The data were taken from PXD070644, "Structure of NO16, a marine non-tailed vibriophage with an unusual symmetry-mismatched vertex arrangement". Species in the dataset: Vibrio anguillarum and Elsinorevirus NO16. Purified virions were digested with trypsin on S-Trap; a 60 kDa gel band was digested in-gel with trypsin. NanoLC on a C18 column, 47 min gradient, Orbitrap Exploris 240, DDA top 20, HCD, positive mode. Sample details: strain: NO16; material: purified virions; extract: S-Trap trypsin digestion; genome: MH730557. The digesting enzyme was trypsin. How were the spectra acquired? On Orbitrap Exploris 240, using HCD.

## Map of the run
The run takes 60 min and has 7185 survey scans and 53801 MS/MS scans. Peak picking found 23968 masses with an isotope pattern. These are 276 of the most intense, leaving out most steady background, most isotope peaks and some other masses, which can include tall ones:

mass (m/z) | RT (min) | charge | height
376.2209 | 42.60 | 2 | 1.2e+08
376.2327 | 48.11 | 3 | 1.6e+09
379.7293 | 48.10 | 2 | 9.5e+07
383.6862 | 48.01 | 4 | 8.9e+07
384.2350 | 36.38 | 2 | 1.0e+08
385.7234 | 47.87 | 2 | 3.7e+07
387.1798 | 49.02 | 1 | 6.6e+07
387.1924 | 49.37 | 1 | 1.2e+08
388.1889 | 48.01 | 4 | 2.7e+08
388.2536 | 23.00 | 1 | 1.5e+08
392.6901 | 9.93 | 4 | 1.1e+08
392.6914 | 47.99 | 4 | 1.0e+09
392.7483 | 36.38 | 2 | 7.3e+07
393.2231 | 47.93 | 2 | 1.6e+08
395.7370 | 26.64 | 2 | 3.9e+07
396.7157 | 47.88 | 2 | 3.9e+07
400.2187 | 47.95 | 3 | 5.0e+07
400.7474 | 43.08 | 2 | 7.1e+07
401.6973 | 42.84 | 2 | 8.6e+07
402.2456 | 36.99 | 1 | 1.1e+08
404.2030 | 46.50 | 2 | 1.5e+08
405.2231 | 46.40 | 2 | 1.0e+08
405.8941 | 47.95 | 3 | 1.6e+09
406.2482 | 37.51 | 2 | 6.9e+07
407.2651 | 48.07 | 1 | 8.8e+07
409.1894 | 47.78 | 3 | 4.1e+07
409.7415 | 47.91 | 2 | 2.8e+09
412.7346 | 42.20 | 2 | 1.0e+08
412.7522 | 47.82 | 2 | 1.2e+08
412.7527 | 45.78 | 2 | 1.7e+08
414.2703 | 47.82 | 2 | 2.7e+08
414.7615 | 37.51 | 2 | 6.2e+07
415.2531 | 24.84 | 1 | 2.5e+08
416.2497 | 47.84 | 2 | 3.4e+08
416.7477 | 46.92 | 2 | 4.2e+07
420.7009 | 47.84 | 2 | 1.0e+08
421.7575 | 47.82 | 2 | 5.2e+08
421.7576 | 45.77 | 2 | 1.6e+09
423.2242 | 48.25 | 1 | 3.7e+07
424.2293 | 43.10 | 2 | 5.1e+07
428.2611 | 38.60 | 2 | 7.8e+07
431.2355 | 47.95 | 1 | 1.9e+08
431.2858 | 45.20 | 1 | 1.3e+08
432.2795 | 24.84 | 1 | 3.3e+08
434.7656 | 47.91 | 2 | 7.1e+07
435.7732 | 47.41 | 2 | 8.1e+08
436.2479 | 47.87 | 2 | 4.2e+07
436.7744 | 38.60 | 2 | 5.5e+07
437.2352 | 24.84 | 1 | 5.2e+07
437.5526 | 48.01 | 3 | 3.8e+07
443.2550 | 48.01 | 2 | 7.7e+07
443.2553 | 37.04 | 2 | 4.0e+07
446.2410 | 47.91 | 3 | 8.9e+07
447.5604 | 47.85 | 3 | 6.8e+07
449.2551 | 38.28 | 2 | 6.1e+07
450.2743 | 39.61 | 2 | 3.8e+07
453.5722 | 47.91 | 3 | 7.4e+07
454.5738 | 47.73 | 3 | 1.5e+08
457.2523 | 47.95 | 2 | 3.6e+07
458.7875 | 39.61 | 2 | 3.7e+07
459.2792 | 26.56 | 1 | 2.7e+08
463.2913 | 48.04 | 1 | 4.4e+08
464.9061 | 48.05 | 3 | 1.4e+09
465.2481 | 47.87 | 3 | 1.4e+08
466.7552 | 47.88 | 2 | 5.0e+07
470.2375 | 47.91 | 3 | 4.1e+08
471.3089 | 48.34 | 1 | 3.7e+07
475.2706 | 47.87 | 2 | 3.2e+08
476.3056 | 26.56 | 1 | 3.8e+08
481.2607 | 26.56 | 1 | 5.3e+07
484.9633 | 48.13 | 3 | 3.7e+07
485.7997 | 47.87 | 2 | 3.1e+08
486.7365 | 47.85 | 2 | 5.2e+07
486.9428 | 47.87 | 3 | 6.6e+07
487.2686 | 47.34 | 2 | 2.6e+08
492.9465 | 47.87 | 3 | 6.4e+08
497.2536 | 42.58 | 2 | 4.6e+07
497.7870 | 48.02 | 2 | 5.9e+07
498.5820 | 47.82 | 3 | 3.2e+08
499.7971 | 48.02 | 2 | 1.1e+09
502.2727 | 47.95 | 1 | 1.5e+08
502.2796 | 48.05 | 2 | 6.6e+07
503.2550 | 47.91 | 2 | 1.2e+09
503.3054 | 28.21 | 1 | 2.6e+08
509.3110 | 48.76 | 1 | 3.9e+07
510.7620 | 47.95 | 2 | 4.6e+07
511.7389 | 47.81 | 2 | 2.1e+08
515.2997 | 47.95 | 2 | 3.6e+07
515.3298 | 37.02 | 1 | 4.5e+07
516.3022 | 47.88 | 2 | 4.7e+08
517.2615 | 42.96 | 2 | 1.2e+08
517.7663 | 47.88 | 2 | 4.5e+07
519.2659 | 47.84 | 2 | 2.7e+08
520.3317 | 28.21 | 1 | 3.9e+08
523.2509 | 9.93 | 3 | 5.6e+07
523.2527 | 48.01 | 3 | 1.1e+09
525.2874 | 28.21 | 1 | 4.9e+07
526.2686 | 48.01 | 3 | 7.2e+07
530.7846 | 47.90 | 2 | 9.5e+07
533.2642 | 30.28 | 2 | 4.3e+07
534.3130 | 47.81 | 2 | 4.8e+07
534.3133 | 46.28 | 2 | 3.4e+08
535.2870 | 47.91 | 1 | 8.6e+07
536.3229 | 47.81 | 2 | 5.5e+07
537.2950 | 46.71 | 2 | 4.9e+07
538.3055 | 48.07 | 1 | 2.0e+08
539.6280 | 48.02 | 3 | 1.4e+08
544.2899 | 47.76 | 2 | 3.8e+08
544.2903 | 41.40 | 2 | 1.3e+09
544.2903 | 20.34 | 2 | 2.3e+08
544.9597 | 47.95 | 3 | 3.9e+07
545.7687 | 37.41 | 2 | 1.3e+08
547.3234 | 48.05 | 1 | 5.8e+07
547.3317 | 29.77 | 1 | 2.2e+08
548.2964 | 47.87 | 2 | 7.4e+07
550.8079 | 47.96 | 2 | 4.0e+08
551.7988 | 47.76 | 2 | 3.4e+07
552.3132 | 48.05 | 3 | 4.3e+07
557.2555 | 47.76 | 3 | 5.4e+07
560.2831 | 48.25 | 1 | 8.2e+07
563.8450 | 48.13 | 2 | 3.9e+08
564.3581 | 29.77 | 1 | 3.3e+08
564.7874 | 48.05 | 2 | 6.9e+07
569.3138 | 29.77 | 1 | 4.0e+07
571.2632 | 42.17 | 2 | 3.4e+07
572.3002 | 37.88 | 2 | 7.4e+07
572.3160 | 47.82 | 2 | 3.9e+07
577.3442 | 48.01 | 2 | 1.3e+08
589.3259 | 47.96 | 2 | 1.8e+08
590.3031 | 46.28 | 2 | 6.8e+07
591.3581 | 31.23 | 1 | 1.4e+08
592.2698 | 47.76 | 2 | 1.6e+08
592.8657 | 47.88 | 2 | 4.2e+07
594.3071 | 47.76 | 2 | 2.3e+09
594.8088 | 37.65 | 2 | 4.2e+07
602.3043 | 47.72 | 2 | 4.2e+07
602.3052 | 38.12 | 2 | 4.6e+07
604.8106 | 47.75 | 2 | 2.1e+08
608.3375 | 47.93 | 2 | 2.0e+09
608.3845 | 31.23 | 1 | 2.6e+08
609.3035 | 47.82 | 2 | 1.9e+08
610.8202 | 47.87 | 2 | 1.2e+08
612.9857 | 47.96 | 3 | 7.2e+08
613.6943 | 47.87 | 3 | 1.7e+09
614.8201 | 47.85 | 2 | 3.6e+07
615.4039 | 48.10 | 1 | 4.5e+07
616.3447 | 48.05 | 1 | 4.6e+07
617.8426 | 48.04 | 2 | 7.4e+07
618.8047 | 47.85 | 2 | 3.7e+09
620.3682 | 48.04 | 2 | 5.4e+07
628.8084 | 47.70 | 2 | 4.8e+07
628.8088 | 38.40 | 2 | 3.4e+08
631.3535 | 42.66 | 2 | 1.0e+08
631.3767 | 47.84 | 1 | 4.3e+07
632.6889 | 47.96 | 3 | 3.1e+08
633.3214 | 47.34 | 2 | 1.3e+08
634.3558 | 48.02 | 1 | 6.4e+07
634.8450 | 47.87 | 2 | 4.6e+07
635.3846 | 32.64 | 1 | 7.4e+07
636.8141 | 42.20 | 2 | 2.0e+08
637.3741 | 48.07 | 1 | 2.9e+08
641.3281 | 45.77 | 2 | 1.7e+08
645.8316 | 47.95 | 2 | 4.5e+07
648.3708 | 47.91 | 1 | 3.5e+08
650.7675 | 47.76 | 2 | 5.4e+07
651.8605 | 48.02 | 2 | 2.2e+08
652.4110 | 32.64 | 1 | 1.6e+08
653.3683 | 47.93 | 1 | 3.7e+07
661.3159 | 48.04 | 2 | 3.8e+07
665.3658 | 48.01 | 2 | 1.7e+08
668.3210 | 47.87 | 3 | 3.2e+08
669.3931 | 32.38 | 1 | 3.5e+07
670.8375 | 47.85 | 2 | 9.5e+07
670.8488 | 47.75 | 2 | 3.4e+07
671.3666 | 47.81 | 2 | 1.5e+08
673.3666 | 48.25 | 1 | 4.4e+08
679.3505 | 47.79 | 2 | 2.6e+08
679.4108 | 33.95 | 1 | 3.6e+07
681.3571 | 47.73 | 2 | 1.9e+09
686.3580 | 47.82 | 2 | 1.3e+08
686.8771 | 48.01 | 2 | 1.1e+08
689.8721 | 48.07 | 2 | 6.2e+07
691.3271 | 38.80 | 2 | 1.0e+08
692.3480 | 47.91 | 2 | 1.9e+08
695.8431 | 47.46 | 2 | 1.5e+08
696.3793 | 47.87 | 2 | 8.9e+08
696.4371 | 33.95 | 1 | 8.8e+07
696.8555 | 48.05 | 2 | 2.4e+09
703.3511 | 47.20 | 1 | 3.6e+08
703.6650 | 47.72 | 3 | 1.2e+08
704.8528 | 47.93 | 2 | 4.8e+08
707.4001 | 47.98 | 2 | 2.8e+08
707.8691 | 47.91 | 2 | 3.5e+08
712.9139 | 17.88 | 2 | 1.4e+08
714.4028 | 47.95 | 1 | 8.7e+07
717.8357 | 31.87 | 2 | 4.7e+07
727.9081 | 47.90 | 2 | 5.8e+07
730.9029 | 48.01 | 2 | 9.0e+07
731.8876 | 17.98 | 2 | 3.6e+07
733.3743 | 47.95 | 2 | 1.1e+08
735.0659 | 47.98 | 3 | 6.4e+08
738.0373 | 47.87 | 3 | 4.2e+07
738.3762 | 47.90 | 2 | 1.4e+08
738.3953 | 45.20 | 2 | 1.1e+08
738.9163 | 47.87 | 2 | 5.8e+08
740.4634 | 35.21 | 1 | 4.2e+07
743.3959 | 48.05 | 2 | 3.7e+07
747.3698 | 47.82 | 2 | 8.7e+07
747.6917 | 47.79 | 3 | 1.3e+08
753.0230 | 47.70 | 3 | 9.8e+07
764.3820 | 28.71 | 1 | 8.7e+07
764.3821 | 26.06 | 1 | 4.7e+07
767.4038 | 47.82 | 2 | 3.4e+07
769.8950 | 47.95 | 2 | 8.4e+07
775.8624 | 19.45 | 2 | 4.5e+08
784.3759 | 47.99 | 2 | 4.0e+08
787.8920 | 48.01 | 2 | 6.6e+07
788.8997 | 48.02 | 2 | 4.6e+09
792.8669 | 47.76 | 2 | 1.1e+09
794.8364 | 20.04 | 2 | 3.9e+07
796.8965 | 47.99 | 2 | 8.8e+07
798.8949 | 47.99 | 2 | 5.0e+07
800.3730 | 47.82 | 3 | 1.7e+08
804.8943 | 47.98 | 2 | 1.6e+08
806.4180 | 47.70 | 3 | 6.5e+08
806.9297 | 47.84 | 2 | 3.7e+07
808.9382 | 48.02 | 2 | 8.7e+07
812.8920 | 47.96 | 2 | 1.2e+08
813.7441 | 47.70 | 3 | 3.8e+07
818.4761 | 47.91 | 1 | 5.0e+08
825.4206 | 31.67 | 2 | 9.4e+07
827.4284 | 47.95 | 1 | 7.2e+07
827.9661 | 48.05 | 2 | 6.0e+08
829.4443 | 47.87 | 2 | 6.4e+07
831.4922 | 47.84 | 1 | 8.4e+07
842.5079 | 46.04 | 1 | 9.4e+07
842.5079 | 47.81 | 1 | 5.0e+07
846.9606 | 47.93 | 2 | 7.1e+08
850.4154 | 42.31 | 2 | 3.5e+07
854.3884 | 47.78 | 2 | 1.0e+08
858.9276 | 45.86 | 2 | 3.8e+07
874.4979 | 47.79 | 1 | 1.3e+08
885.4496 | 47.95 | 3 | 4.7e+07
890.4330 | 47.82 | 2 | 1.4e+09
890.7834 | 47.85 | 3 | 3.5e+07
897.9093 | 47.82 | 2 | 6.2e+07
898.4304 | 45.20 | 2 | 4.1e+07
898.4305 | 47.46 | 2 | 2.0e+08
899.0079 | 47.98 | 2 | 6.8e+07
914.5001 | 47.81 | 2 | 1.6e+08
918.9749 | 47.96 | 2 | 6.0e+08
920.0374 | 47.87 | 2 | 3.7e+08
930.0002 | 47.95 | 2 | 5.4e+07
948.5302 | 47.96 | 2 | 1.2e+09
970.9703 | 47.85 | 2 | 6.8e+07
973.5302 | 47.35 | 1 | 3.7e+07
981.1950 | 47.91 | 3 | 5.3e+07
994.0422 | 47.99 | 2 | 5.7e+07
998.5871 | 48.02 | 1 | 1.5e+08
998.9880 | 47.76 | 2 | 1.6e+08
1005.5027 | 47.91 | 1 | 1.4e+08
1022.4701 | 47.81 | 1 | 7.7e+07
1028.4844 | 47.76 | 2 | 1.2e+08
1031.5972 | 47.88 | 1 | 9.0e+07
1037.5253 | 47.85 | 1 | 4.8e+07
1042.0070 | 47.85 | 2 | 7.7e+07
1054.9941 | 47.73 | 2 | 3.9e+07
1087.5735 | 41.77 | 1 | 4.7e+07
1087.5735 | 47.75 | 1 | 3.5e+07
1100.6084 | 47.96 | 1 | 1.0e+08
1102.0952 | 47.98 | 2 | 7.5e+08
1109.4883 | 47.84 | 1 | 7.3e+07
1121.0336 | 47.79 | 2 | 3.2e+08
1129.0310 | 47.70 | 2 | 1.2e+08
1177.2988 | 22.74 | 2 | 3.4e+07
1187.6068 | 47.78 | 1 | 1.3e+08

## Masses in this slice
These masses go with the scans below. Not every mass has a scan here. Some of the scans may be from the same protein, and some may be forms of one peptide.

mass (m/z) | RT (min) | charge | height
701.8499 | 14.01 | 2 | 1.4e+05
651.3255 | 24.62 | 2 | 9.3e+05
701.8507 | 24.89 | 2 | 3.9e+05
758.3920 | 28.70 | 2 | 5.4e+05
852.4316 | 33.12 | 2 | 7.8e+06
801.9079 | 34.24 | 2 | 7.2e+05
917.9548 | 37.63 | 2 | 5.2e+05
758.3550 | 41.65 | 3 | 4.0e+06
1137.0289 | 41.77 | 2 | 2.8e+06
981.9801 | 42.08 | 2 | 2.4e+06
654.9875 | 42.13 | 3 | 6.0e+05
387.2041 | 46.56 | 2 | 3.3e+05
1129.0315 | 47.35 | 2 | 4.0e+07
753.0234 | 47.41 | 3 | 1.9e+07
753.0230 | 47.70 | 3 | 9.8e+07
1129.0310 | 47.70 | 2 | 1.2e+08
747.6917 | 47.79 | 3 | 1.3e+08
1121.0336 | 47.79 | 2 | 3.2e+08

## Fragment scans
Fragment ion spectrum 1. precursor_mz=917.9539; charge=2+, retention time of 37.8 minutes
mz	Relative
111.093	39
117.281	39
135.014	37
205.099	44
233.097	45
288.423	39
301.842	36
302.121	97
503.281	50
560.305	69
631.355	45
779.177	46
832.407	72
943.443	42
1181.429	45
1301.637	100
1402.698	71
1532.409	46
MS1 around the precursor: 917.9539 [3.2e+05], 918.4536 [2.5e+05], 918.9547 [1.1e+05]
Leading candidate: MTSLTGGGGLQGGSAGPSTAK
Probability: 0.90
Also possible: n/a
Source protein: Uncharacterized protein (EAY07_15845, A0AAW4AYI9)
Annotated peaks: a2 at 205.099, b2 at 233.097, b3-18 at 302.121, y5 at 503.281, y6 at 560.305, y10 at 832.407, y11-17 at 943.443, y16 at 1301.637, y17 at 1402.698

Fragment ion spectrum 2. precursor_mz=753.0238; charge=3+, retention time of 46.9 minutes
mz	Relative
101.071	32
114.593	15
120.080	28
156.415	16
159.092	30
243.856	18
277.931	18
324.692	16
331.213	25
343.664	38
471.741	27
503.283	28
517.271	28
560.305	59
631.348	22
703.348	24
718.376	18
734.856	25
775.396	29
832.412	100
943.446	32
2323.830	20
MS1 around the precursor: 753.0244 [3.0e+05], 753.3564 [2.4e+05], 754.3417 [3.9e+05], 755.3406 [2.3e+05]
Compared with scan 1, this peptide measures about 422.16 Da heavier. Recurring here: that scan's y5, y6 and y10.
Leading candidate: MFGAM(ox)TSLTGGGGLQGGSAGPSTAK
Probability: 0.55
Also possible: M(ox)FGAMTSLTGGGGLQGGSAGPSTAK - 0.35
Source protein: Uncharacterized protein (EAY07_15845, A0AAW4AYI9)
Annotated peaks (first sequence): immonium Q at 101.071, immonium F at 120.080, y11-18^2 at 471.741, y5 at 503.283, y6 at 560.305, y7 at 631.348, y8 at 718.376, y9 at 775.396, y10 at 832.412, y11-17 at 943.446

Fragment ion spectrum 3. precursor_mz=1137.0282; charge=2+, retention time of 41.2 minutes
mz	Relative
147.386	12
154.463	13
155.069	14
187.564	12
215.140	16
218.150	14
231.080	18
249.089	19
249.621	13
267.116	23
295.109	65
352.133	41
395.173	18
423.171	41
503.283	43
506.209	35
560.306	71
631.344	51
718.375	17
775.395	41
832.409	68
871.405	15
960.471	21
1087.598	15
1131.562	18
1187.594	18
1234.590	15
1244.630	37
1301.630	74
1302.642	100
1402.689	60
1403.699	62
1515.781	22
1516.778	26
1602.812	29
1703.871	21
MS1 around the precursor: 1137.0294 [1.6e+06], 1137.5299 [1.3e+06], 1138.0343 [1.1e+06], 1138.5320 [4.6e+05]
Relative to scan 1, the neutral mass is about 438.15 Da heavier. The peaks in common include scan 1's y5, y6, y10, y16 and y17.
Leading candidate: M(ox)FGAM(ox)TSLTGGGGLQGGSAGPSTAK
Probability: 0.99
Also possible: n/a
Source protein: Uncharacterized protein (EAY07_15845, A0AAW4AYI9)
Annotated peaks: internal-LT at 215.140, y2 at 218.150, internal-M(ox)T-18 at 231.080, internal-M(ox)T at 249.089, a2 at 267.116, b2 at 295.109, b3 at 352.133, a4 at 395.173, b4 at 423.171, y5 at 503.283, b5-64 at 506.209, y6 at 560.306, y7 at 631.344, y8 at 718.375, y9 at 775.395, y10 at 832.409, y11 at 960.471, y14 at 1187.594, y15 at 1244.630, y16 at 1301.630, y16 isotope at 1302.642, y17 at 1402.689, y17 isotope at 1403.699, y18 at 1515.781, y18 isotope at 1516.778, y19 at 1602.812, y20 at 1703.871

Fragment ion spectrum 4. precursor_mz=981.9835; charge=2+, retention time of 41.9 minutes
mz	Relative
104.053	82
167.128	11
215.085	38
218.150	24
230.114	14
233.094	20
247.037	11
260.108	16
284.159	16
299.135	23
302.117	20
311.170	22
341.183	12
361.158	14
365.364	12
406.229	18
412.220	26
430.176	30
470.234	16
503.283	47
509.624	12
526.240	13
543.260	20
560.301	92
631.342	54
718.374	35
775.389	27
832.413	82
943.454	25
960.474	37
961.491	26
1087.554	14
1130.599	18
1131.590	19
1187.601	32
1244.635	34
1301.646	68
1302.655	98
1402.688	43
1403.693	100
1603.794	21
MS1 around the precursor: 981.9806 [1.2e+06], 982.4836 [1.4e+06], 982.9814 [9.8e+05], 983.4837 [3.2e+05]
Against scan 1, this peptide measures about 128.06 Da heavier. Recurring here: scan 1's y5, y6, y10, y16 and y17. Shifted by that mass: that scan's b2 to 361.158 (b4 here).
Leading candidate: GAMTSLTGGGGLQGGSAGPSTAK
Probability: 0.99
Also possible: n/a
Source protein: Uncharacterized protein (EAY07_15845, A0AAW4AYI9)
Annotated peaks: immonium M at 104.053, internal-MT-18 at 215.085, y2 at 218.150, internal-MT at 233.094, b3 at 260.108, b4 at 361.158, y4 at 406.229, b5-18 at 430.176, y5 at 503.283, b6-18 at 543.260, y6 at 560.301, y7 at 631.342, y8 at 718.374, y9 at 775.389, y10 at 832.413, y11-17 at 943.454, y11 at 960.474, y13 at 1130.599, y14 at 1187.601, y15 at 1244.635, y16 at 1301.646, y16 isotope at 1302.655, y17 at 1402.688

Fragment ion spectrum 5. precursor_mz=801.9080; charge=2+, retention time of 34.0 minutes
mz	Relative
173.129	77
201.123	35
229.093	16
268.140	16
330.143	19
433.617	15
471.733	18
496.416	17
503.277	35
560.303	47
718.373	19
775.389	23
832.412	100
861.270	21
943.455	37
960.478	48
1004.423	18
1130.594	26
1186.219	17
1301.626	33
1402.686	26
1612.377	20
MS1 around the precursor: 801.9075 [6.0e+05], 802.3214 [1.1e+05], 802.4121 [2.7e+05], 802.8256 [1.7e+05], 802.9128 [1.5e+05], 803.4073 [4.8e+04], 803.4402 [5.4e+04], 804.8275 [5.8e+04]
Compared with scan 1, the neutral mass is about 232.09 Da lighter. The peaks in common include that scan's y5, y6, y10, y16 and y17.
Leading candidate: SLTGGGGLQGGSAGPSTAK
Probability: 0.99
Also possible: n/a
Source protein: Uncharacterized protein (EAY07_15845, A0AAW4AYI9)
Annotated peaks: a2 at 173.129, b2 at 201.123, internal-GGGG at 229.093, internal-QGGS at 330.143, y11-18^2 at 471.733, y5 at 503.277, y6 at 560.303, y8 at 718.373, y9 at 775.389, y10 at 832.412, y11-17 at 943.455, y11 at 960.478, y13 at 1130.594, y16 at 1301.626, y17 at 1402.686

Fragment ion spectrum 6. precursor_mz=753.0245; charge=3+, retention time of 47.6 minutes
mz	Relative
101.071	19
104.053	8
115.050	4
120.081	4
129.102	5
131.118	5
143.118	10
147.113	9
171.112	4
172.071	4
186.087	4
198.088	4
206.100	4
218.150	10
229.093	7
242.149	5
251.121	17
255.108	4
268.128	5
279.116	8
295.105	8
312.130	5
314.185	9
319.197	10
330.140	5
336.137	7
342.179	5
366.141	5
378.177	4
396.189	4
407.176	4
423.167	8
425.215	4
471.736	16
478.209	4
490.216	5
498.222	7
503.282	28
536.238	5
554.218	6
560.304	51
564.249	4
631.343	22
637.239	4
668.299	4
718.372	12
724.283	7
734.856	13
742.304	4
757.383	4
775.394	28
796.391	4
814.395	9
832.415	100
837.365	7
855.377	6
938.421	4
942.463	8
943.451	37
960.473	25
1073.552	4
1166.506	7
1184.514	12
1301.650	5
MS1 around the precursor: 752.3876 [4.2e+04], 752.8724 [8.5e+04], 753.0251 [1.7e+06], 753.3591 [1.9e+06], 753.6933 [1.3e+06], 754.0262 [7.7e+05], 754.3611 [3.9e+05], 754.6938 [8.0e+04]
Relative to scan 3, this peptide measures about 15.99 Da lighter. Recurring here: that scan's y5, y6, y7, y8, y9, y10, y11 and y16. Shifted by that mass: that scan's b2 to 279.116, b3 to 336.137, b4 to 407.176.
Leading candidate: MFGAM(ox)TSLTGGGGLQGGSAGPSTAK
Probability: 0.98
Also possible: n/a
Source protein: Uncharacterized protein (EAY07_15845, A0AAW4AYI9)
Annotated peaks: immonium Q at 101.071, immonium M at 104.053, internal-GG at 115.050, immonium F at 120.081, y1-18 at 129.102, internal-GL-28 at 143.118, y1 at 147.113, internal-GL at 171.112, internal-GGG at 172.071, internal-QG at 186.087, y2 at 218.150, internal-GGGG at 229.093, internal-LQ at 242.149, a2 at 251.121, b2 at 279.116, y3 at 319.197, internal-QGGS at 330.140, b3 at 336.137, b4 at 407.176, internal-FGAM(ox) at 423.167, y11-18^2 at 471.736, y5 at 503.282, b5 at 554.218, y6 at 560.304, y7 at 631.343, b6-18 at 637.239, y8 at 718.372, b7-18 at 724.283, y9-18 at 757.383, y9 at 775.394, y10-18 at 814.395, y10 at 832.415, b8-18 at 837.365, b8 at 855.377, b9-18 at 938.421, y11-18 at 942.463, y11-17 at 943.451, y11 at 960.473, y12 at 1073.552, b13-18 at 1166.506, b13 at 1184.514, y16 at 1301.650

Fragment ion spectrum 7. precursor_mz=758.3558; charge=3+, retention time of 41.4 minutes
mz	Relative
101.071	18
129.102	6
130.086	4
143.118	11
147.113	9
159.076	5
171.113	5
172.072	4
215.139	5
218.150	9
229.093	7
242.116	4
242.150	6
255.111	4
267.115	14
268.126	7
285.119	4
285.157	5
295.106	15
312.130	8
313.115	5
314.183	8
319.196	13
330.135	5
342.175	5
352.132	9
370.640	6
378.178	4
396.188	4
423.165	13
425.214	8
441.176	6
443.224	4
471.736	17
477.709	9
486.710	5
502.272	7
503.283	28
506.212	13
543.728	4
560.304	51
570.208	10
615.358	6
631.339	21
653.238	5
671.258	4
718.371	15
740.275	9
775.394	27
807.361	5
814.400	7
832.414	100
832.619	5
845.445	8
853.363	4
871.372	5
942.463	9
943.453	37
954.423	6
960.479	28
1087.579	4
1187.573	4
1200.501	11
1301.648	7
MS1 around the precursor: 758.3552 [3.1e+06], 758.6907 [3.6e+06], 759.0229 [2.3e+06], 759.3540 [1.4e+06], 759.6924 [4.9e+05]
Same neutral mass as scan 3, in a different charge state and at about the same time. The peaks in common include that scan's y5, y6, y7, y8, y9, y10, y11 and y16.
Leading candidate: M(ox)FGAM(ox)TSLTGGGGLQGGSAGPSTAK
Probability: 0.99
Also possible: n/a
Source protein: Uncharacterized protein (EAY07_15845, A0AAW4AYI9)
Annotated peaks: immonium Q at 101.071, y1-18 at 129.102, y1-17 at 130.086, internal-GL-28 at 143.118, y1 at 147.113, internal-TG at 159.076, internal-GL at 171.113, internal-GGG at 172.072, internal-LT at 215.139, y2 at 218.150, internal-GGGG at 229.093, internal-LQ at 242.150, a2 at 267.115, internal-GGGL at 285.157, b2 at 295.106, y3 at 319.196, b3 at 352.132, b4 at 423.165, y11-18^2 at 471.736, y5 at 503.283, y6 at 560.304, b5 at 570.208, y7 at 631.339, b6-18 at 653.238, b6 at 671.258, y8 at 718.371, b7-18 at 740.275, y9 at 775.394, y10-18 at 814.400, y10 at 832.414, b8-18 at 853.363, b8 at 871.372, y11-18 at 942.463, y11-17 at 943.453, y11 at 960.479, b13 at 1200.501, y16 at 1301.648

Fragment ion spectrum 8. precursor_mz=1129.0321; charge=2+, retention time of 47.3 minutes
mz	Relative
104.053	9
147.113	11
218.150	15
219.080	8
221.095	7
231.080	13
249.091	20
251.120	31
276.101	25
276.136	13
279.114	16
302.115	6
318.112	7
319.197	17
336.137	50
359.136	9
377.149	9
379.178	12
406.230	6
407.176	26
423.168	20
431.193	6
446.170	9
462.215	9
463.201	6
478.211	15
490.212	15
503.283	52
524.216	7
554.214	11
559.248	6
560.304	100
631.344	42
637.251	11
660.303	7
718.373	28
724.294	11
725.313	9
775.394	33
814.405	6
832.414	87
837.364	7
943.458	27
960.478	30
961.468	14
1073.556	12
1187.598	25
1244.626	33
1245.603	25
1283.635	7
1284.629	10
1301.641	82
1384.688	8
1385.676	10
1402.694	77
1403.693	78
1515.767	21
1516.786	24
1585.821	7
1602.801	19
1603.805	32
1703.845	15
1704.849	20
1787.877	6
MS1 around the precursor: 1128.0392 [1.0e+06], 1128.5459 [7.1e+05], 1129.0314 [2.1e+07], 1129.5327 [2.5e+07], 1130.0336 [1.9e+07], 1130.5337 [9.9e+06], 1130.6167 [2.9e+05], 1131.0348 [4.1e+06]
The same neutral mass as scan 6, at another charge and at about the same time. Recurring here: that scan's y6, y7, y8, y9, y10, y11, y12 and y16.
Leading candidate: MFGAM(ox)TSLTGGGGLQGGSAGPSTAK
Probability: 0.99
Also possible: n/a
Source protein: Uncharacterized protein (EAY07_15845, A0AAW4AYI9)
Annotated peaks: immonium M at 104.053, y1 at 147.113, y2 at 218.150, internal-AM(ox) at 219.080, internal-M(ox)T-28 at 221.095, internal-M(ox)T-18 at 231.080, internal-M(ox)T at 249.091, a2 at 251.120, internal-GAM(ox) at 276.101, internal-FGA at 276.136, b2 at 279.114, y3 at 319.197, b3 at 336.137, internal-GAM(ox)T at 377.149, a4 at 379.178, y4 at 406.230, b4 at 407.176, internal-FGAM(ox) at 423.168, b5-64 at 490.212, y5 at 503.283, b5 at 554.214, y6 at 560.304, y7 at 631.344, b6-18 at 637.251, y8 at 718.373, y9 at 775.394, y10-18 at 814.405, y10 at 832.414, b8-18 at 837.364, y11-17 at 943.458, y11 at 960.478, y22^2 at 961.468, y12 at 1073.556, y14 at 1187.598, y15 at 1244.626, y16-18 at 1283.635, y16-17 at 1284.629, y16 at 1301.641, y17-18 at 1384.688, y17-17 at 1385.676, y17 at 1402.694, y17 isotope at 1403.693, y18 at 1515.767, y19 at 1602.801, y19 isotope at 1603.805, y20 at 1703.845, y20 isotope at 1704.849

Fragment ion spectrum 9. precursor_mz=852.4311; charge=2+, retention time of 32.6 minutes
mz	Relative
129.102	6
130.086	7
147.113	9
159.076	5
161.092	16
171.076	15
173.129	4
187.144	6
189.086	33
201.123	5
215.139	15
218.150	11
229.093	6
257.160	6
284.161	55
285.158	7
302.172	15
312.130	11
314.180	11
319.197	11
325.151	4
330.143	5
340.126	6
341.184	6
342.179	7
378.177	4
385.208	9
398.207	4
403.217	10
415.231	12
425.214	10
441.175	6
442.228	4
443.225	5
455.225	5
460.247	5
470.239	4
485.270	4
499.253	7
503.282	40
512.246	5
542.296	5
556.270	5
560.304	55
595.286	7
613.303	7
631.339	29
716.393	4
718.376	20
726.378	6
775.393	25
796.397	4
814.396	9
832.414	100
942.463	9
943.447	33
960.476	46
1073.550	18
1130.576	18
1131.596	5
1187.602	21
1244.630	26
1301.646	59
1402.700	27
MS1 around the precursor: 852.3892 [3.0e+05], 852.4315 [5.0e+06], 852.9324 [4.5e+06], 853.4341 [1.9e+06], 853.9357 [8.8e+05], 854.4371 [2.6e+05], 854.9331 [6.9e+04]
Against scan 5, this peptide measures about 101.05 Da heavier. The peaks in common include that scan's y6, y8, y9, y10, y11, y13, y16 and y17. Moved by the same mass: scan 5's b2 to 302.172 (b3 here).
Leading candidate: TSLTGGGGLQGGSAGPSTAK
Probability: 0.99
Also possible: n/a
Source protein: Uncharacterized protein (EAY07_15845, A0AAW4AYI9)
Annotated peaks: y1-18 at 129.102, y1-17 at 130.086, y1 at 147.113, internal-TG at 159.076, a2 at 161.092, b2-18 at 171.076, internal-LT-28 at 187.144, b2 at 189.086, y2-17 at 201.123, internal-LT at 215.139, y2 at 218.150, internal-GGGG at 229.093, b3-18 at 284.161, internal-GGGL at 285.158, b3 at 302.172, y3 at 319.197, internal-QGGS at 330.143, b4-18 at 385.208, b4 at 403.217, b5-18 at 442.228, b5 at 460.247, y5-18 at 485.270, b6-18 at 499.253, y5 at 503.282, y6-18 at 542.296, b7-18 at 556.270, y6 at 560.304, b8-18 at 613.303, y7 at 631.339, y8 at 718.376, b9-18 at 726.378, y9 at 775.393, y10-18 at 814.396, y10 at 832.414, y11-18 at 942.463, y11-17 at 943.447, y11 at 960.476, y12 at 1073.550, y13 at 1130.576, y14 at 1187.602, y15 at 1244.630, y16 at 1301.646, y17 at 1402.700

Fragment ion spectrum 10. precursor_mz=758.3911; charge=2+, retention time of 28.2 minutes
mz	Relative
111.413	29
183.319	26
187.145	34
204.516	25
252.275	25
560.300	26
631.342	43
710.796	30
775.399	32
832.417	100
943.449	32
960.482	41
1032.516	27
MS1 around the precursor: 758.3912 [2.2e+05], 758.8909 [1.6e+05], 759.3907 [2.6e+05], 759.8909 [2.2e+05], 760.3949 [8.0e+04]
Compared with scan 5, the neutral mass is about 87.03 Da lighter. Recurring here: scan 5's y6, y9, y10 and y11. Shifted by that mass: scan 5's y8 to 631.342 (y7 here).
Leading candidate: LTGGGGLQGGSAGPSTAK
Probability: 0.90
Also possible: n/a
Source protein: Uncharacterized protein (EAY07_15845, A0AAW4AYI9)
Annotated peaks: a2 at 187.145, y6 at 560.300, y7 at 631.342, y9 at 775.399, y10 at 832.417, y11-17 at 943.449, y11 at 960.482

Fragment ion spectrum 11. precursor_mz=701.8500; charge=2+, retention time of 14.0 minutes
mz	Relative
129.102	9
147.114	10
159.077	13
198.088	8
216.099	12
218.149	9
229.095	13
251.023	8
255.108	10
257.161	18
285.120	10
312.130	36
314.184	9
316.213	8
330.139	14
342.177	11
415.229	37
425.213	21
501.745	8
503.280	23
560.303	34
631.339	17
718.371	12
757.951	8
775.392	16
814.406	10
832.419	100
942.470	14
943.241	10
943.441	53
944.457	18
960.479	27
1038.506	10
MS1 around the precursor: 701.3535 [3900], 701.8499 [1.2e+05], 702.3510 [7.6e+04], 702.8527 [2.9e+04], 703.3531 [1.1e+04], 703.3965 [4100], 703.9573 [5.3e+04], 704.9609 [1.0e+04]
Compared with scan 10, the neutral mass is about 113.08 Da lighter. Shared peaks include scan 10's y6, y7, y9, y10 and y11.
Leading candidate: TGGGGLQGGSAGPSTAK
Probability: 0.99
Also possible: n/a
Source protein: Uncharacterized protein (EAY07_15845, A0AAW4AYI9)
Annotated peaks: y1-18 at 129.102, y1 at 147.114, b2 at 159.077, b3-18 at 198.088, b3 at 216.099, y2 at 218.149, b4-18 at 255.108, b5-18 at 312.130, b5 at 330.139, b6-18 at 425.213, y5 at 503.280, y6 at 560.303, y7 at 631.339, y8 at 718.371, y9 at 775.392, y10-18 at 814.406, y10 at 832.419, y11-18 at 942.470, y11-17 at 943.441, y11 at 960.479

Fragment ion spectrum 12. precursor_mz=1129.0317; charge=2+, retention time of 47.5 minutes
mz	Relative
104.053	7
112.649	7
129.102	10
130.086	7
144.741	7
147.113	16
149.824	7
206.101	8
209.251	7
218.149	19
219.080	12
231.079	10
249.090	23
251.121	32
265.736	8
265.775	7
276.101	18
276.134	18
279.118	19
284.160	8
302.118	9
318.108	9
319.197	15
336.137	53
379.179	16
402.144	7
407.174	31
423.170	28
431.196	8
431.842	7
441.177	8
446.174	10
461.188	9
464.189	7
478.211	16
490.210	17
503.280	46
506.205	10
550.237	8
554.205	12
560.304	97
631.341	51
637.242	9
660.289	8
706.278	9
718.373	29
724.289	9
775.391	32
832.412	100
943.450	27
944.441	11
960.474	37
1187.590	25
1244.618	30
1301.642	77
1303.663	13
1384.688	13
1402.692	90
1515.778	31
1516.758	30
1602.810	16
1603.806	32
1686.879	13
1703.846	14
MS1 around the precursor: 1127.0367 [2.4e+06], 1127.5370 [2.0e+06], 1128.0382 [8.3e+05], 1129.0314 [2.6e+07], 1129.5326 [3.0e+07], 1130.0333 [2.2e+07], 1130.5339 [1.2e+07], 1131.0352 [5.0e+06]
Same precursor as scan 8 and at about the same time. The peaks in common include scan 8's y11, y14, y15, y16, y17, y18, y19 and y20.
Leading candidate: MFGAM(ox)TSLTGGGGLQGGSAGPSTAK
Probability: 0.99
Also possible: n/a
Source protein: Uncharacterized protein (EAY07_15845, A0AAW4AYI9)
Annotated peaks: immonium M at 104.053, y1-18 at 129.102, y1-17 at 130.086, y1 at 147.113, y2 at 218.149, internal-AM(ox) at 219.080, internal-M(ox)T-18 at 231.079, internal-M(ox)T at 249.090, a2 at 251.121, internal-GAM(ox) at 276.101, internal-FGA at 276.134, b2 at 279.118, y3 at 319.197, b3 at 336.137, a4 at 379.179, b4 at 407.174, internal-FGAM(ox) at 423.170, b5-64 at 490.210, y5 at 503.280, b5 at 554.205, y6 at 560.304, y7 at 631.341, b6-18 at 637.242, y8 at 718.373, b7-18 at 724.289, y9 at 775.391, y10 at 832.412, y11-17 at 943.450, y11 at 960.474, y14 at 1187.590, y15 at 1244.618, y16 at 1301.642, y17-18 at 1384.688, y17 at 1402.692, y18 at 1515.778, y19 at 1602.810, y20 at 1703.846

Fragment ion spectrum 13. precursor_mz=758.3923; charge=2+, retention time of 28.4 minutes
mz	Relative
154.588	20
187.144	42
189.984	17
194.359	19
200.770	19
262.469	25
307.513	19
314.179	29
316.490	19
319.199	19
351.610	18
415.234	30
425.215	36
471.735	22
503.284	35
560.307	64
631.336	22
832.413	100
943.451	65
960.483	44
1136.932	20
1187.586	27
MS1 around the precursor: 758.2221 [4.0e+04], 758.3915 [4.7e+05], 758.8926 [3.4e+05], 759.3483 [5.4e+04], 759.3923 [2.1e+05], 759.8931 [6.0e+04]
The same precursor as scan 10 and at about the same time. The peaks in common include scan 10's y6, y7, y10 and y11.
Leading candidate: LTGGGGLQGGSAGPSTAK
Probability: 0.90
Also possible: n/a
Source protein: Uncharacterized protein (EAY07_15845, A0AAW4AYI9)
Annotated peaks: a2 at 187.144, y3 at 319.199, b6-18 at 425.215, y11-18^2 at 471.735, y5 at 503.284, y6 at 560.307, y7 at 631.336, y10 at 832.413, y11-17 at 943.451, y11 at 960.483, y14 at 1187.586

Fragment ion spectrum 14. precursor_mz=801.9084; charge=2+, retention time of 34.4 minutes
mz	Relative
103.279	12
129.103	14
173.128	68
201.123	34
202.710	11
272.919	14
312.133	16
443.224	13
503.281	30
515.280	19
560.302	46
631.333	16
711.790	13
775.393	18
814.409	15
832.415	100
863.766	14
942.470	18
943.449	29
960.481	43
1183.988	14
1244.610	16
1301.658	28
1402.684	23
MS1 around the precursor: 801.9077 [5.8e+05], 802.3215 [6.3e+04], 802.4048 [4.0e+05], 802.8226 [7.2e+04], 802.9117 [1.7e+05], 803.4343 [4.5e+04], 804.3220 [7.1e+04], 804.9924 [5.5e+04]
The same precursor as scan 5 and at about the same time. Shared peaks include scan 5's b2, y5, y6, y9, y10, y11 and y17.
Leading candidate: SLTGGGGLQGGSAGPSTAK
Probability: 0.99
Also possible: n/a
Source protein: Uncharacterized protein (EAY07_15845, A0AAW4AYI9)
Annotated peaks: y1-18 at 129.103, a2 at 173.128, b2 at 201.123, y5 at 503.281, y6 at 560.302, y7 at 631.333, y9 at 775.393, y10-18 at 814.409, y10 at 832.415, y11-18 at 942.470, y11-17 at 943.449, y11 at 960.481, y15 at 1244.610, y16 at 1301.658, y17 at 1402.684

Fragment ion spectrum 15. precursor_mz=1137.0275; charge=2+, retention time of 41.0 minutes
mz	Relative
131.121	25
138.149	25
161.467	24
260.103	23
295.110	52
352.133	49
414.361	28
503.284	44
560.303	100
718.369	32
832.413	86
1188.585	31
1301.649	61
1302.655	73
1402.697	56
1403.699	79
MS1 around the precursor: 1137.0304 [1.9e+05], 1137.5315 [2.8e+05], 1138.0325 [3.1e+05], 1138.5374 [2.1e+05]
The same precursor as scan 3 and at about the same time. The peaks in common include that scan's b2, b3, y5, y6, y8, y10, y16 and y17.
Leading candidate: M(ox)FGAM(ox)TSLTGGGGLQGGSAGPSTAK
Probability: 0.90
Also possible: n/a
Source protein: Uncharacterized protein (EAY07_15845, A0AAW4AYI9)
Annotated peaks: b2 at 295.110, b3 at 352.133, y5 at 503.284, y6 at 560.303, y8 at 718.369, y10 at 832.413, y16 at 1301.649, y16 isotope at 1302.655, y17 at 1402.697, y17 isotope at 1403.699

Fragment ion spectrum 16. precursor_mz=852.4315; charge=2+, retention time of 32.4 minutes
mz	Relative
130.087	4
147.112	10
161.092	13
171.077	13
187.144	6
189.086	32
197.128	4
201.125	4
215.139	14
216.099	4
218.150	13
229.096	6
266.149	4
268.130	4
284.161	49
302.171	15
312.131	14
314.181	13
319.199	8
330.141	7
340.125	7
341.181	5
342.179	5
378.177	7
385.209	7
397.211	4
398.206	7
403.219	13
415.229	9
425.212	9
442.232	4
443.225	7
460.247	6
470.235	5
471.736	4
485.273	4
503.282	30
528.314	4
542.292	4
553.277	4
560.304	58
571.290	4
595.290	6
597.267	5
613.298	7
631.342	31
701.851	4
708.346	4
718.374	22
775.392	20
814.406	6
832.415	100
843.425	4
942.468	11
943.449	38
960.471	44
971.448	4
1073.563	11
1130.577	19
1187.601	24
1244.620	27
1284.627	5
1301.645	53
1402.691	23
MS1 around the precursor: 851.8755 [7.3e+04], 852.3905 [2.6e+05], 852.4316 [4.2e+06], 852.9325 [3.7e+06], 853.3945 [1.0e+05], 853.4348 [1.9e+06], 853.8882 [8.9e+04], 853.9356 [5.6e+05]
Same precursor as scan 9 and at about the same time. Shared peaks include scan 9's y10, y11, y12, y13, y14, y15, y16 and y17.
Leading candidate: TSLTGGGGLQGGSAGPSTAK
Probability: 0.99
Also possible: n/a
Source protein: Uncharacterized protein (EAY07_15845, A0AAW4AYI9)
Annotated peaks: y1-17 at 130.087, y1 at 147.112, a2 at 161.092, b2-18 at 171.077, internal-LT-28 at 187.144, b2 at 189.086, internal-LT-18 at 197.128, y2-17 at 201.125, internal-LT at 215.139, internal-TGG at 216.099, y2 at 218.150, b3-18 at 284.161, b3 at 302.171, y3 at 319.199, internal-QGGS at 330.141, b4-18 at 385.209, b4 at 403.219, b5-18 at 442.232, y11-18^2 at 471.736, y5-18 at 485.273, y5 at 503.282, y6-18 at 542.292, y6 at 560.304, b8-18 at 613.298, y7 at 631.342, y17^2 at 701.851, y8 at 718.374, y9 at 775.392, y10-18 at 814.406, y10 at 832.415, precursor-18^2 at 843.425, y11-18 at 942.468, y11-17 at 943.449, y11 at 960.471, y12 at 1073.563, y13 at 1130.577, y14 at 1187.601, y15 at 1244.620, y16-17 at 1284.627, y16 at 1301.645, y17 at 1402.691

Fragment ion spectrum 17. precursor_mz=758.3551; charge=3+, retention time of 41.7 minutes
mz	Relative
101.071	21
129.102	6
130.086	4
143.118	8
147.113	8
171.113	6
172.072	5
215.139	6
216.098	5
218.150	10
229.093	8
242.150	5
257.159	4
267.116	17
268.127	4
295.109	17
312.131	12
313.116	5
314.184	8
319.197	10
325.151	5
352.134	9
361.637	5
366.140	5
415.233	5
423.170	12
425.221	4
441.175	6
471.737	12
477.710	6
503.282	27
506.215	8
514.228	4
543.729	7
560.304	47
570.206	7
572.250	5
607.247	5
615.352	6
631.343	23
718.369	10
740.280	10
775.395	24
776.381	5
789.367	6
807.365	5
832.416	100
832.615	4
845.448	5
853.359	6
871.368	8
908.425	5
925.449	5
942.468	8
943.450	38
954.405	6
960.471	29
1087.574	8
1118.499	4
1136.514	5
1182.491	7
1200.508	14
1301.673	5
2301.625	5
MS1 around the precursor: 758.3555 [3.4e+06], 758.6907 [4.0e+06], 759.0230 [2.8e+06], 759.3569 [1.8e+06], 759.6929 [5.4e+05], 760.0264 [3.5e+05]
The same neutral mass as scan 3, at another charge. The peaks in common include that scan's y2, y5, y6, y7, y8, y9, y10 and y11.
Leading candidate: M(ox)FGAM(ox)TSLTGGGGLQGGSAGPSTAK
Probability: 0.99
Also possible: n/a
Source protein: Uncharacterized protein (EAY07_15845, A0AAW4AYI9)
Annotated peaks: immonium Q at 101.071, y1-18 at 129.102, y1-17 at 130.086, internal-GL-28 at 143.118, y1 at 147.113, internal-GL at 171.113, internal-GGG at 172.072, internal-LT at 215.139, internal-TGG at 216.098, y2 at 218.150, internal-GGGG at 229.093, internal-LQ at 242.150, a2 at 267.116, b2 at 295.109, y3 at 319.197, b3 at 352.134, b4 at 423.170, y11-18^2 at 471.737, y5 at 503.282, y6 at 560.304, b5 at 570.206, y7 at 631.343, y8 at 718.369, b7-18 at 740.280, y9 at 775.395, y10 at 832.416, b8-18 at 853.359, b8 at 871.368, b9-64 at 908.425, y11-18 at 942.468, y11-17 at 943.450, b9-18 at 954.405, y11 at 960.471, b13-18 at 1182.491, b13 at 1200.508

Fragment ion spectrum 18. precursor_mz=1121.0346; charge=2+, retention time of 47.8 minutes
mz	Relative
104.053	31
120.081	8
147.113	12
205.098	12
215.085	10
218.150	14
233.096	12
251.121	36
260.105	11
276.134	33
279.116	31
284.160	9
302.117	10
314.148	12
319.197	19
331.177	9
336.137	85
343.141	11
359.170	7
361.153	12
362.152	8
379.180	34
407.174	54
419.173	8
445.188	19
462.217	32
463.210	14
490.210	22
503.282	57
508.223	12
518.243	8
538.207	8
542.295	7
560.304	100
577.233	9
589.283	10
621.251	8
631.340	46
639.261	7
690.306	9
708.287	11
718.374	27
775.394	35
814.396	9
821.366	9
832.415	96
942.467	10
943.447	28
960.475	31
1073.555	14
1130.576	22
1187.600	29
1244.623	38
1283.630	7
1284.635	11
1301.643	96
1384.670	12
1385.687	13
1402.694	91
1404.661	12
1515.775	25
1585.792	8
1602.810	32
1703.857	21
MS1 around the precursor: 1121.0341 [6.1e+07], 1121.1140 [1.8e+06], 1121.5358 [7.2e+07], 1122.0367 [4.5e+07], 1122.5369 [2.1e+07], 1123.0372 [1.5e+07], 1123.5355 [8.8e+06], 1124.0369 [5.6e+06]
Relative to scan 12, the neutral mass is about 15.99 Da lighter. Recurring here: that scan's y11, y14, y15, y16, y17, y18, y19 and y20.
Leading candidate: MFGAMTSLTGGGGLQGGSAGPSTAK
Probability: 0.99
Also possible: n/a
Source protein: Uncharacterized protein (EAY07_15845, A0AAW4AYI9)
Annotated peaks: immonium M at 104.053, immonium F at 120.081, y1 at 147.113, internal-FG at 205.098, internal-MT-18 at 215.085, y2 at 218.150, internal-MT at 233.096, a2 at 251.121, internal-GAM at 260.105, internal-FGA at 276.134, b2 at 279.116, y3 at 319.197, b3 at 336.137, internal-GAMT at 361.153, a4 at 379.180, b4 at 407.174, y5 at 503.282, y6-18 at 542.295, y6 at 560.304, b6-18 at 621.251, y7 at 631.340, b6 at 639.261, b7-18 at 708.287, y8 at 718.374, y9 at 775.394, b8-18 at 821.366, y10 at 832.415, y11-18 at 942.467, y11-17 at 943.447, y11 at 960.475, y12 at 1073.555, y13 at 1130.576, y14 at 1187.600, y15 at 1244.623, y16-18 at 1283.630, y16-18 isotope at 1284.635, y16 at 1301.643, y17-18 at 1384.670, y17 at 1402.694, y18 at 1515.775, y19-17 at 1585.792, y19 at 1602.810, y20 at 1703.857

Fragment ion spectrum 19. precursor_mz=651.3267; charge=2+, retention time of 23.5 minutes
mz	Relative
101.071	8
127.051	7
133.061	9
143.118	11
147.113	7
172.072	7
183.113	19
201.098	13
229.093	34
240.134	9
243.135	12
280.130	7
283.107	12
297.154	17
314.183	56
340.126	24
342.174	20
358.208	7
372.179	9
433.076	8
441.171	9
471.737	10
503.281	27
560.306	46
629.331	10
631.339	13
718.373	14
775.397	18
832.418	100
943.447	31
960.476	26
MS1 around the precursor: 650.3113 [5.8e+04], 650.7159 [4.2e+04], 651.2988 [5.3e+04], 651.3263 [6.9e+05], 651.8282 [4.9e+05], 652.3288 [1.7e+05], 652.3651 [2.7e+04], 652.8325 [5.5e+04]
Compared with scan 11, the neutral mass is about 101.05 Da lighter. Recurring here: scan 11's y1, y5, y6, y7, y8, y9, y10 and y11. Moved by the same mass: that scan's b5 to 229.093 (b4 here).
Leading candidate: GGGGLQGGSAGPSTAK
Probability: 0.99
Also possible: n/a
Source protein: Uncharacterized protein (EAY07_15845, A0AAW4AYI9)
Annotated peaks: immonium Q at 101.071, y1 at 147.113, b3 at 172.072, a4 at 201.098, b4 at 229.093, a5 at 314.183, b5 at 342.174, y11-18^2 at 471.737, y5 at 503.281, y6 at 560.306, y7 at 631.339, y8 at 718.373, y9 at 775.397, y10 at 832.418, y11-17 at 943.447, y11 at 960.476

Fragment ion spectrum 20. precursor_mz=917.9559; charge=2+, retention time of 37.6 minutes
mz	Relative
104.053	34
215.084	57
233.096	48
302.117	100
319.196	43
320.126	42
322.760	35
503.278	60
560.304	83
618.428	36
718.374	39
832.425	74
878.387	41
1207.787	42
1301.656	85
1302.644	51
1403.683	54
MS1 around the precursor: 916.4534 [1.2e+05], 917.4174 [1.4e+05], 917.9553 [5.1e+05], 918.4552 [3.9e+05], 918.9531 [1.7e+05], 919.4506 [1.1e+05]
The same precursor as scan 1 and at about the same time. Shared peaks include scan 1's b2, y5, y6, y10 and y16.
Leading candidate: MTSLTGGGGLQGGSAGPSTAK
Probability: 0.90
Also possible: n/a
Source protein: Uncharacterized protein (EAY07_15845, A0AAW4AYI9)
Annotated peaks: immonium M at 104.053, b2-18 at 215.084, b2 at 233.096, b3-18 at 302.117, y3 at 319.196, b3 at 320.126, y5 at 503.278, y6 at 560.304, y8 at 718.374, y10 at 832.425, y16 at 1301.656

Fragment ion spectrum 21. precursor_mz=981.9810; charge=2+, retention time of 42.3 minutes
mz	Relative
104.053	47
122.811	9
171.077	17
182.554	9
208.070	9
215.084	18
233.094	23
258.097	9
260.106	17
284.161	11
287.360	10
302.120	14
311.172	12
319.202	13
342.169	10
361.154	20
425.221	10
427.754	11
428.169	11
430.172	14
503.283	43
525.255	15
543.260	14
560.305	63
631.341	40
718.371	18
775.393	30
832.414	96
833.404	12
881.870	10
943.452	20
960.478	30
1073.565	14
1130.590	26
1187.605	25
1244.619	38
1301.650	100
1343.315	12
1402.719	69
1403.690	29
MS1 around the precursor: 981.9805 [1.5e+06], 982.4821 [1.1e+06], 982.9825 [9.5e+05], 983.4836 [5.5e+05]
Same precursor as scan 4 and at about the same time. The peaks in common include that scan's y9, y10, y11, y13, y14, y15, y16 and y17.
Leading candidate: GAMTSLTGGGGLQGGSAGPSTAK
Probability: 0.99
Also possible: n/a
Source protein: Uncharacterized protein (EAY07_15845, A0AAW4AYI9)
Annotated peaks: immonium M at 104.053, internal-MT-18 at 215.084, internal-MT at 233.094, b3 at 260.106, y3 at 319.202, b4 at 361.154, b5-18 at 430.172, y5 at 503.283, b6-18 at 543.260, y6 at 560.305, y7 at 631.341, y8 at 718.371, y9 at 775.393, y10 at 832.414, y11-17 at 943.452, y11 at 960.478, y12 at 1073.565, y13 at 1130.590, y14 at 1187.605, y15 at 1244.619, y16 at 1301.650, y17 at 1402.719

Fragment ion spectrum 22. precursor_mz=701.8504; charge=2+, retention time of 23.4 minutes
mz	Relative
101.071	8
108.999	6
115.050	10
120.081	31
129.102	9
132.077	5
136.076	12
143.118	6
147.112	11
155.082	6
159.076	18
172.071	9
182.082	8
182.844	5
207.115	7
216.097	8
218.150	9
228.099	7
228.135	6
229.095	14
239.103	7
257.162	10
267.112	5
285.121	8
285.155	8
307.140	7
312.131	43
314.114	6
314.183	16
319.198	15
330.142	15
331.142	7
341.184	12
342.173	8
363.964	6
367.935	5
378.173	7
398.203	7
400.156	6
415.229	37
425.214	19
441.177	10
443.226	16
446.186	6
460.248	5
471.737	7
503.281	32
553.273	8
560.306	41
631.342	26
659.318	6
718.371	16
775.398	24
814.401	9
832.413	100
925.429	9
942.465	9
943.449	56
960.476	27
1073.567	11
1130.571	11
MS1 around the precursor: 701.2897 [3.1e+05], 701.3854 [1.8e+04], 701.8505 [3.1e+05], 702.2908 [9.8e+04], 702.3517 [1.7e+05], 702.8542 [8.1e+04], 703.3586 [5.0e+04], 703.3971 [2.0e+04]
The same precursor as scan 11, but 9 min later. Recurring here: scan 11's y2, y5, y6, y7, y8, y9, y10 and y11.
Leading candidate: TGGGGLQGGSAGPSTAK
Probability: 0.99
Also possible: n/a
Source protein: Uncharacterized protein (EAY07_15845, A0AAW4AYI9)
Annotated peaks: immonium Q at 101.071, internal-GG at 115.050, y1-18 at 129.102, y1 at 147.112, internal-GP at 155.082, b2 at 159.076, internal-GGG at 172.071, b3 at 216.097, y2 at 218.150, internal-GGL at 228.135, internal-GGGG at 229.095, internal-GGGL at 285.155, b5-18 at 312.131, y3 at 319.198, b5 at 330.142, a6 at 415.229, b6-18 at 425.214, b6 at 443.226, y11-18^2 at 471.737, y5 at 503.281, b7-18 at 553.273, y6 at 560.306, y7 at 631.342, y8 at 718.371, y9 at 775.398, y10-18 at 814.401, y10 at 832.413, y11-18 at 942.465, y11-17 at 943.449, y11 at 960.476, y12 at 1073.567, y13 at 1130.571

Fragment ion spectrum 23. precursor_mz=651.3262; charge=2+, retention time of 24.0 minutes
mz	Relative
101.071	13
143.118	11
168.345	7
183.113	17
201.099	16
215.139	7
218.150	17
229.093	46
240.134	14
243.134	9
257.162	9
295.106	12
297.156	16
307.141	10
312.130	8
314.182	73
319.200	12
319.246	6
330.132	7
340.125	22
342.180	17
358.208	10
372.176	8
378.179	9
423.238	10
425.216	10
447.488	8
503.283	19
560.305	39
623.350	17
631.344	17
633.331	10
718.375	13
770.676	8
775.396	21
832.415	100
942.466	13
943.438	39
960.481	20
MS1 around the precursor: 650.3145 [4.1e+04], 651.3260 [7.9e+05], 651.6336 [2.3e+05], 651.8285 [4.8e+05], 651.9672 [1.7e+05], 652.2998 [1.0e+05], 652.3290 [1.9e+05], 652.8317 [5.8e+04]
Same precursor as scan 19. Recurring here: scan 19's b5, y5, y6, y7, y8, y9, y10 and y11.
Leading candidate: GGGGLQGGSAGPSTAK
Probability: 0.99
Also possible: n/a
Source protein: Uncharacterized protein (EAY07_15845, A0AAW4AYI9)
Annotated peaks: immonium Q at 101.071, a4 at 201.099, y2 at 218.150, b4 at 229.093, a5 at 314.182, y3 at 319.200, b5 at 342.180, y5 at 503.283, y6 at 560.305, y7 at 631.344, y8 at 718.375, y9 at 775.396, y10 at 832.415, y11-18 at 942.466, y11-17 at 943.438, y11 at 960.481

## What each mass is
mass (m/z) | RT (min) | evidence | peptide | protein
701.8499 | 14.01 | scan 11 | TGGGGLQGGSAGPSTAK | Uncharacterized protein (A0AAW4AYI9)
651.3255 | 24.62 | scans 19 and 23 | GGGGLQGGSAGPSTAK | Uncharacterized protein (A0AAW4AYI9)
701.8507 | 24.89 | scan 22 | TGGGGLQGGSAGPSTAK | Uncharacterized protein (A0AAW4AYI9)
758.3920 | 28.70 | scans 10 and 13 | LTGGGGLQGGSAGPSTAK | Uncharacterized protein (A0AAW4AYI9)
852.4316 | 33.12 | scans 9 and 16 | TSLTGGGGLQGGSAGPSTAK | Uncharacterized protein (A0AAW4AYI9)
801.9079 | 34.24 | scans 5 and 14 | SLTGGGGLQGGSAGPSTAK | Uncharacterized protein (A0AAW4AYI9)
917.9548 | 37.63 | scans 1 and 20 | MTSLTGGGGLQGGSAGPSTAK | Uncharacterized protein (A0AAW4AYI9)
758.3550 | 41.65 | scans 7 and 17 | M(ox)FGAM(ox)TSLTGGGGLQGGSAGPSTAK | Uncharacterized protein (A0AAW4AYI9)
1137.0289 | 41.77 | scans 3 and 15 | M(ox)FGAM(ox)TSLTGGGGLQGGSAGPSTAK | Uncharacterized protein (A0AAW4AYI9)
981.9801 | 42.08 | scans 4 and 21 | GAMTSLTGGGGLQGGSAGPSTAK | Uncharacterized protein (A0AAW4AYI9)
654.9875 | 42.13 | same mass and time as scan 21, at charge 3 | GAMTSLTGGGGLQGGSAGPSTAK | Uncharacterized protein (A0AAW4AYI9)
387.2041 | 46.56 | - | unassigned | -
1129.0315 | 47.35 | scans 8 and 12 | MFGAM(ox)TSLTGGGGLQGGSAGPSTAK | Uncharacterized protein (A0AAW4AYI9)
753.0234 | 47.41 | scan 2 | MFGAM(ox)TSLTGGGGLQGGSAGPSTAK (site uncertain) | Uncharacterized protein (A0AAW4AYI9)
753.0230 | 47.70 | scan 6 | MFGAM(ox)TSLTGGGGLQGGSAGPSTAK | Uncharacterized protein (A0AAW4AYI9)
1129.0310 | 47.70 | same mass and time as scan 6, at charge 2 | MFGAM(ox)TSLTGGGGLQGGSAGPSTAK | Uncharacterized protein (A0AAW4AYI9)
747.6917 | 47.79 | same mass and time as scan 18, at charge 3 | MFGAMTSLTGGGGLQGGSAGPSTAK | Uncharacterized protein (A0AAW4AYI9)
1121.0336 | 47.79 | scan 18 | MFGAMTSLTGGGGLQGGSAGPSTAK | Uncharacterized protein (A0AAW4AYI9)

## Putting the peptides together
- Scans 1, 2, 3, 4, 5, 6, 7, 8, 9, 10, 11, 12, 13, 14, 15, 16, 17, 18, 19, 20, 21, 22 and 23: 8 peptides of Uncharacterized protein (EAY07_15845, A0AAW4AYI9). These scans cover residues 1-25 of its 68 residues.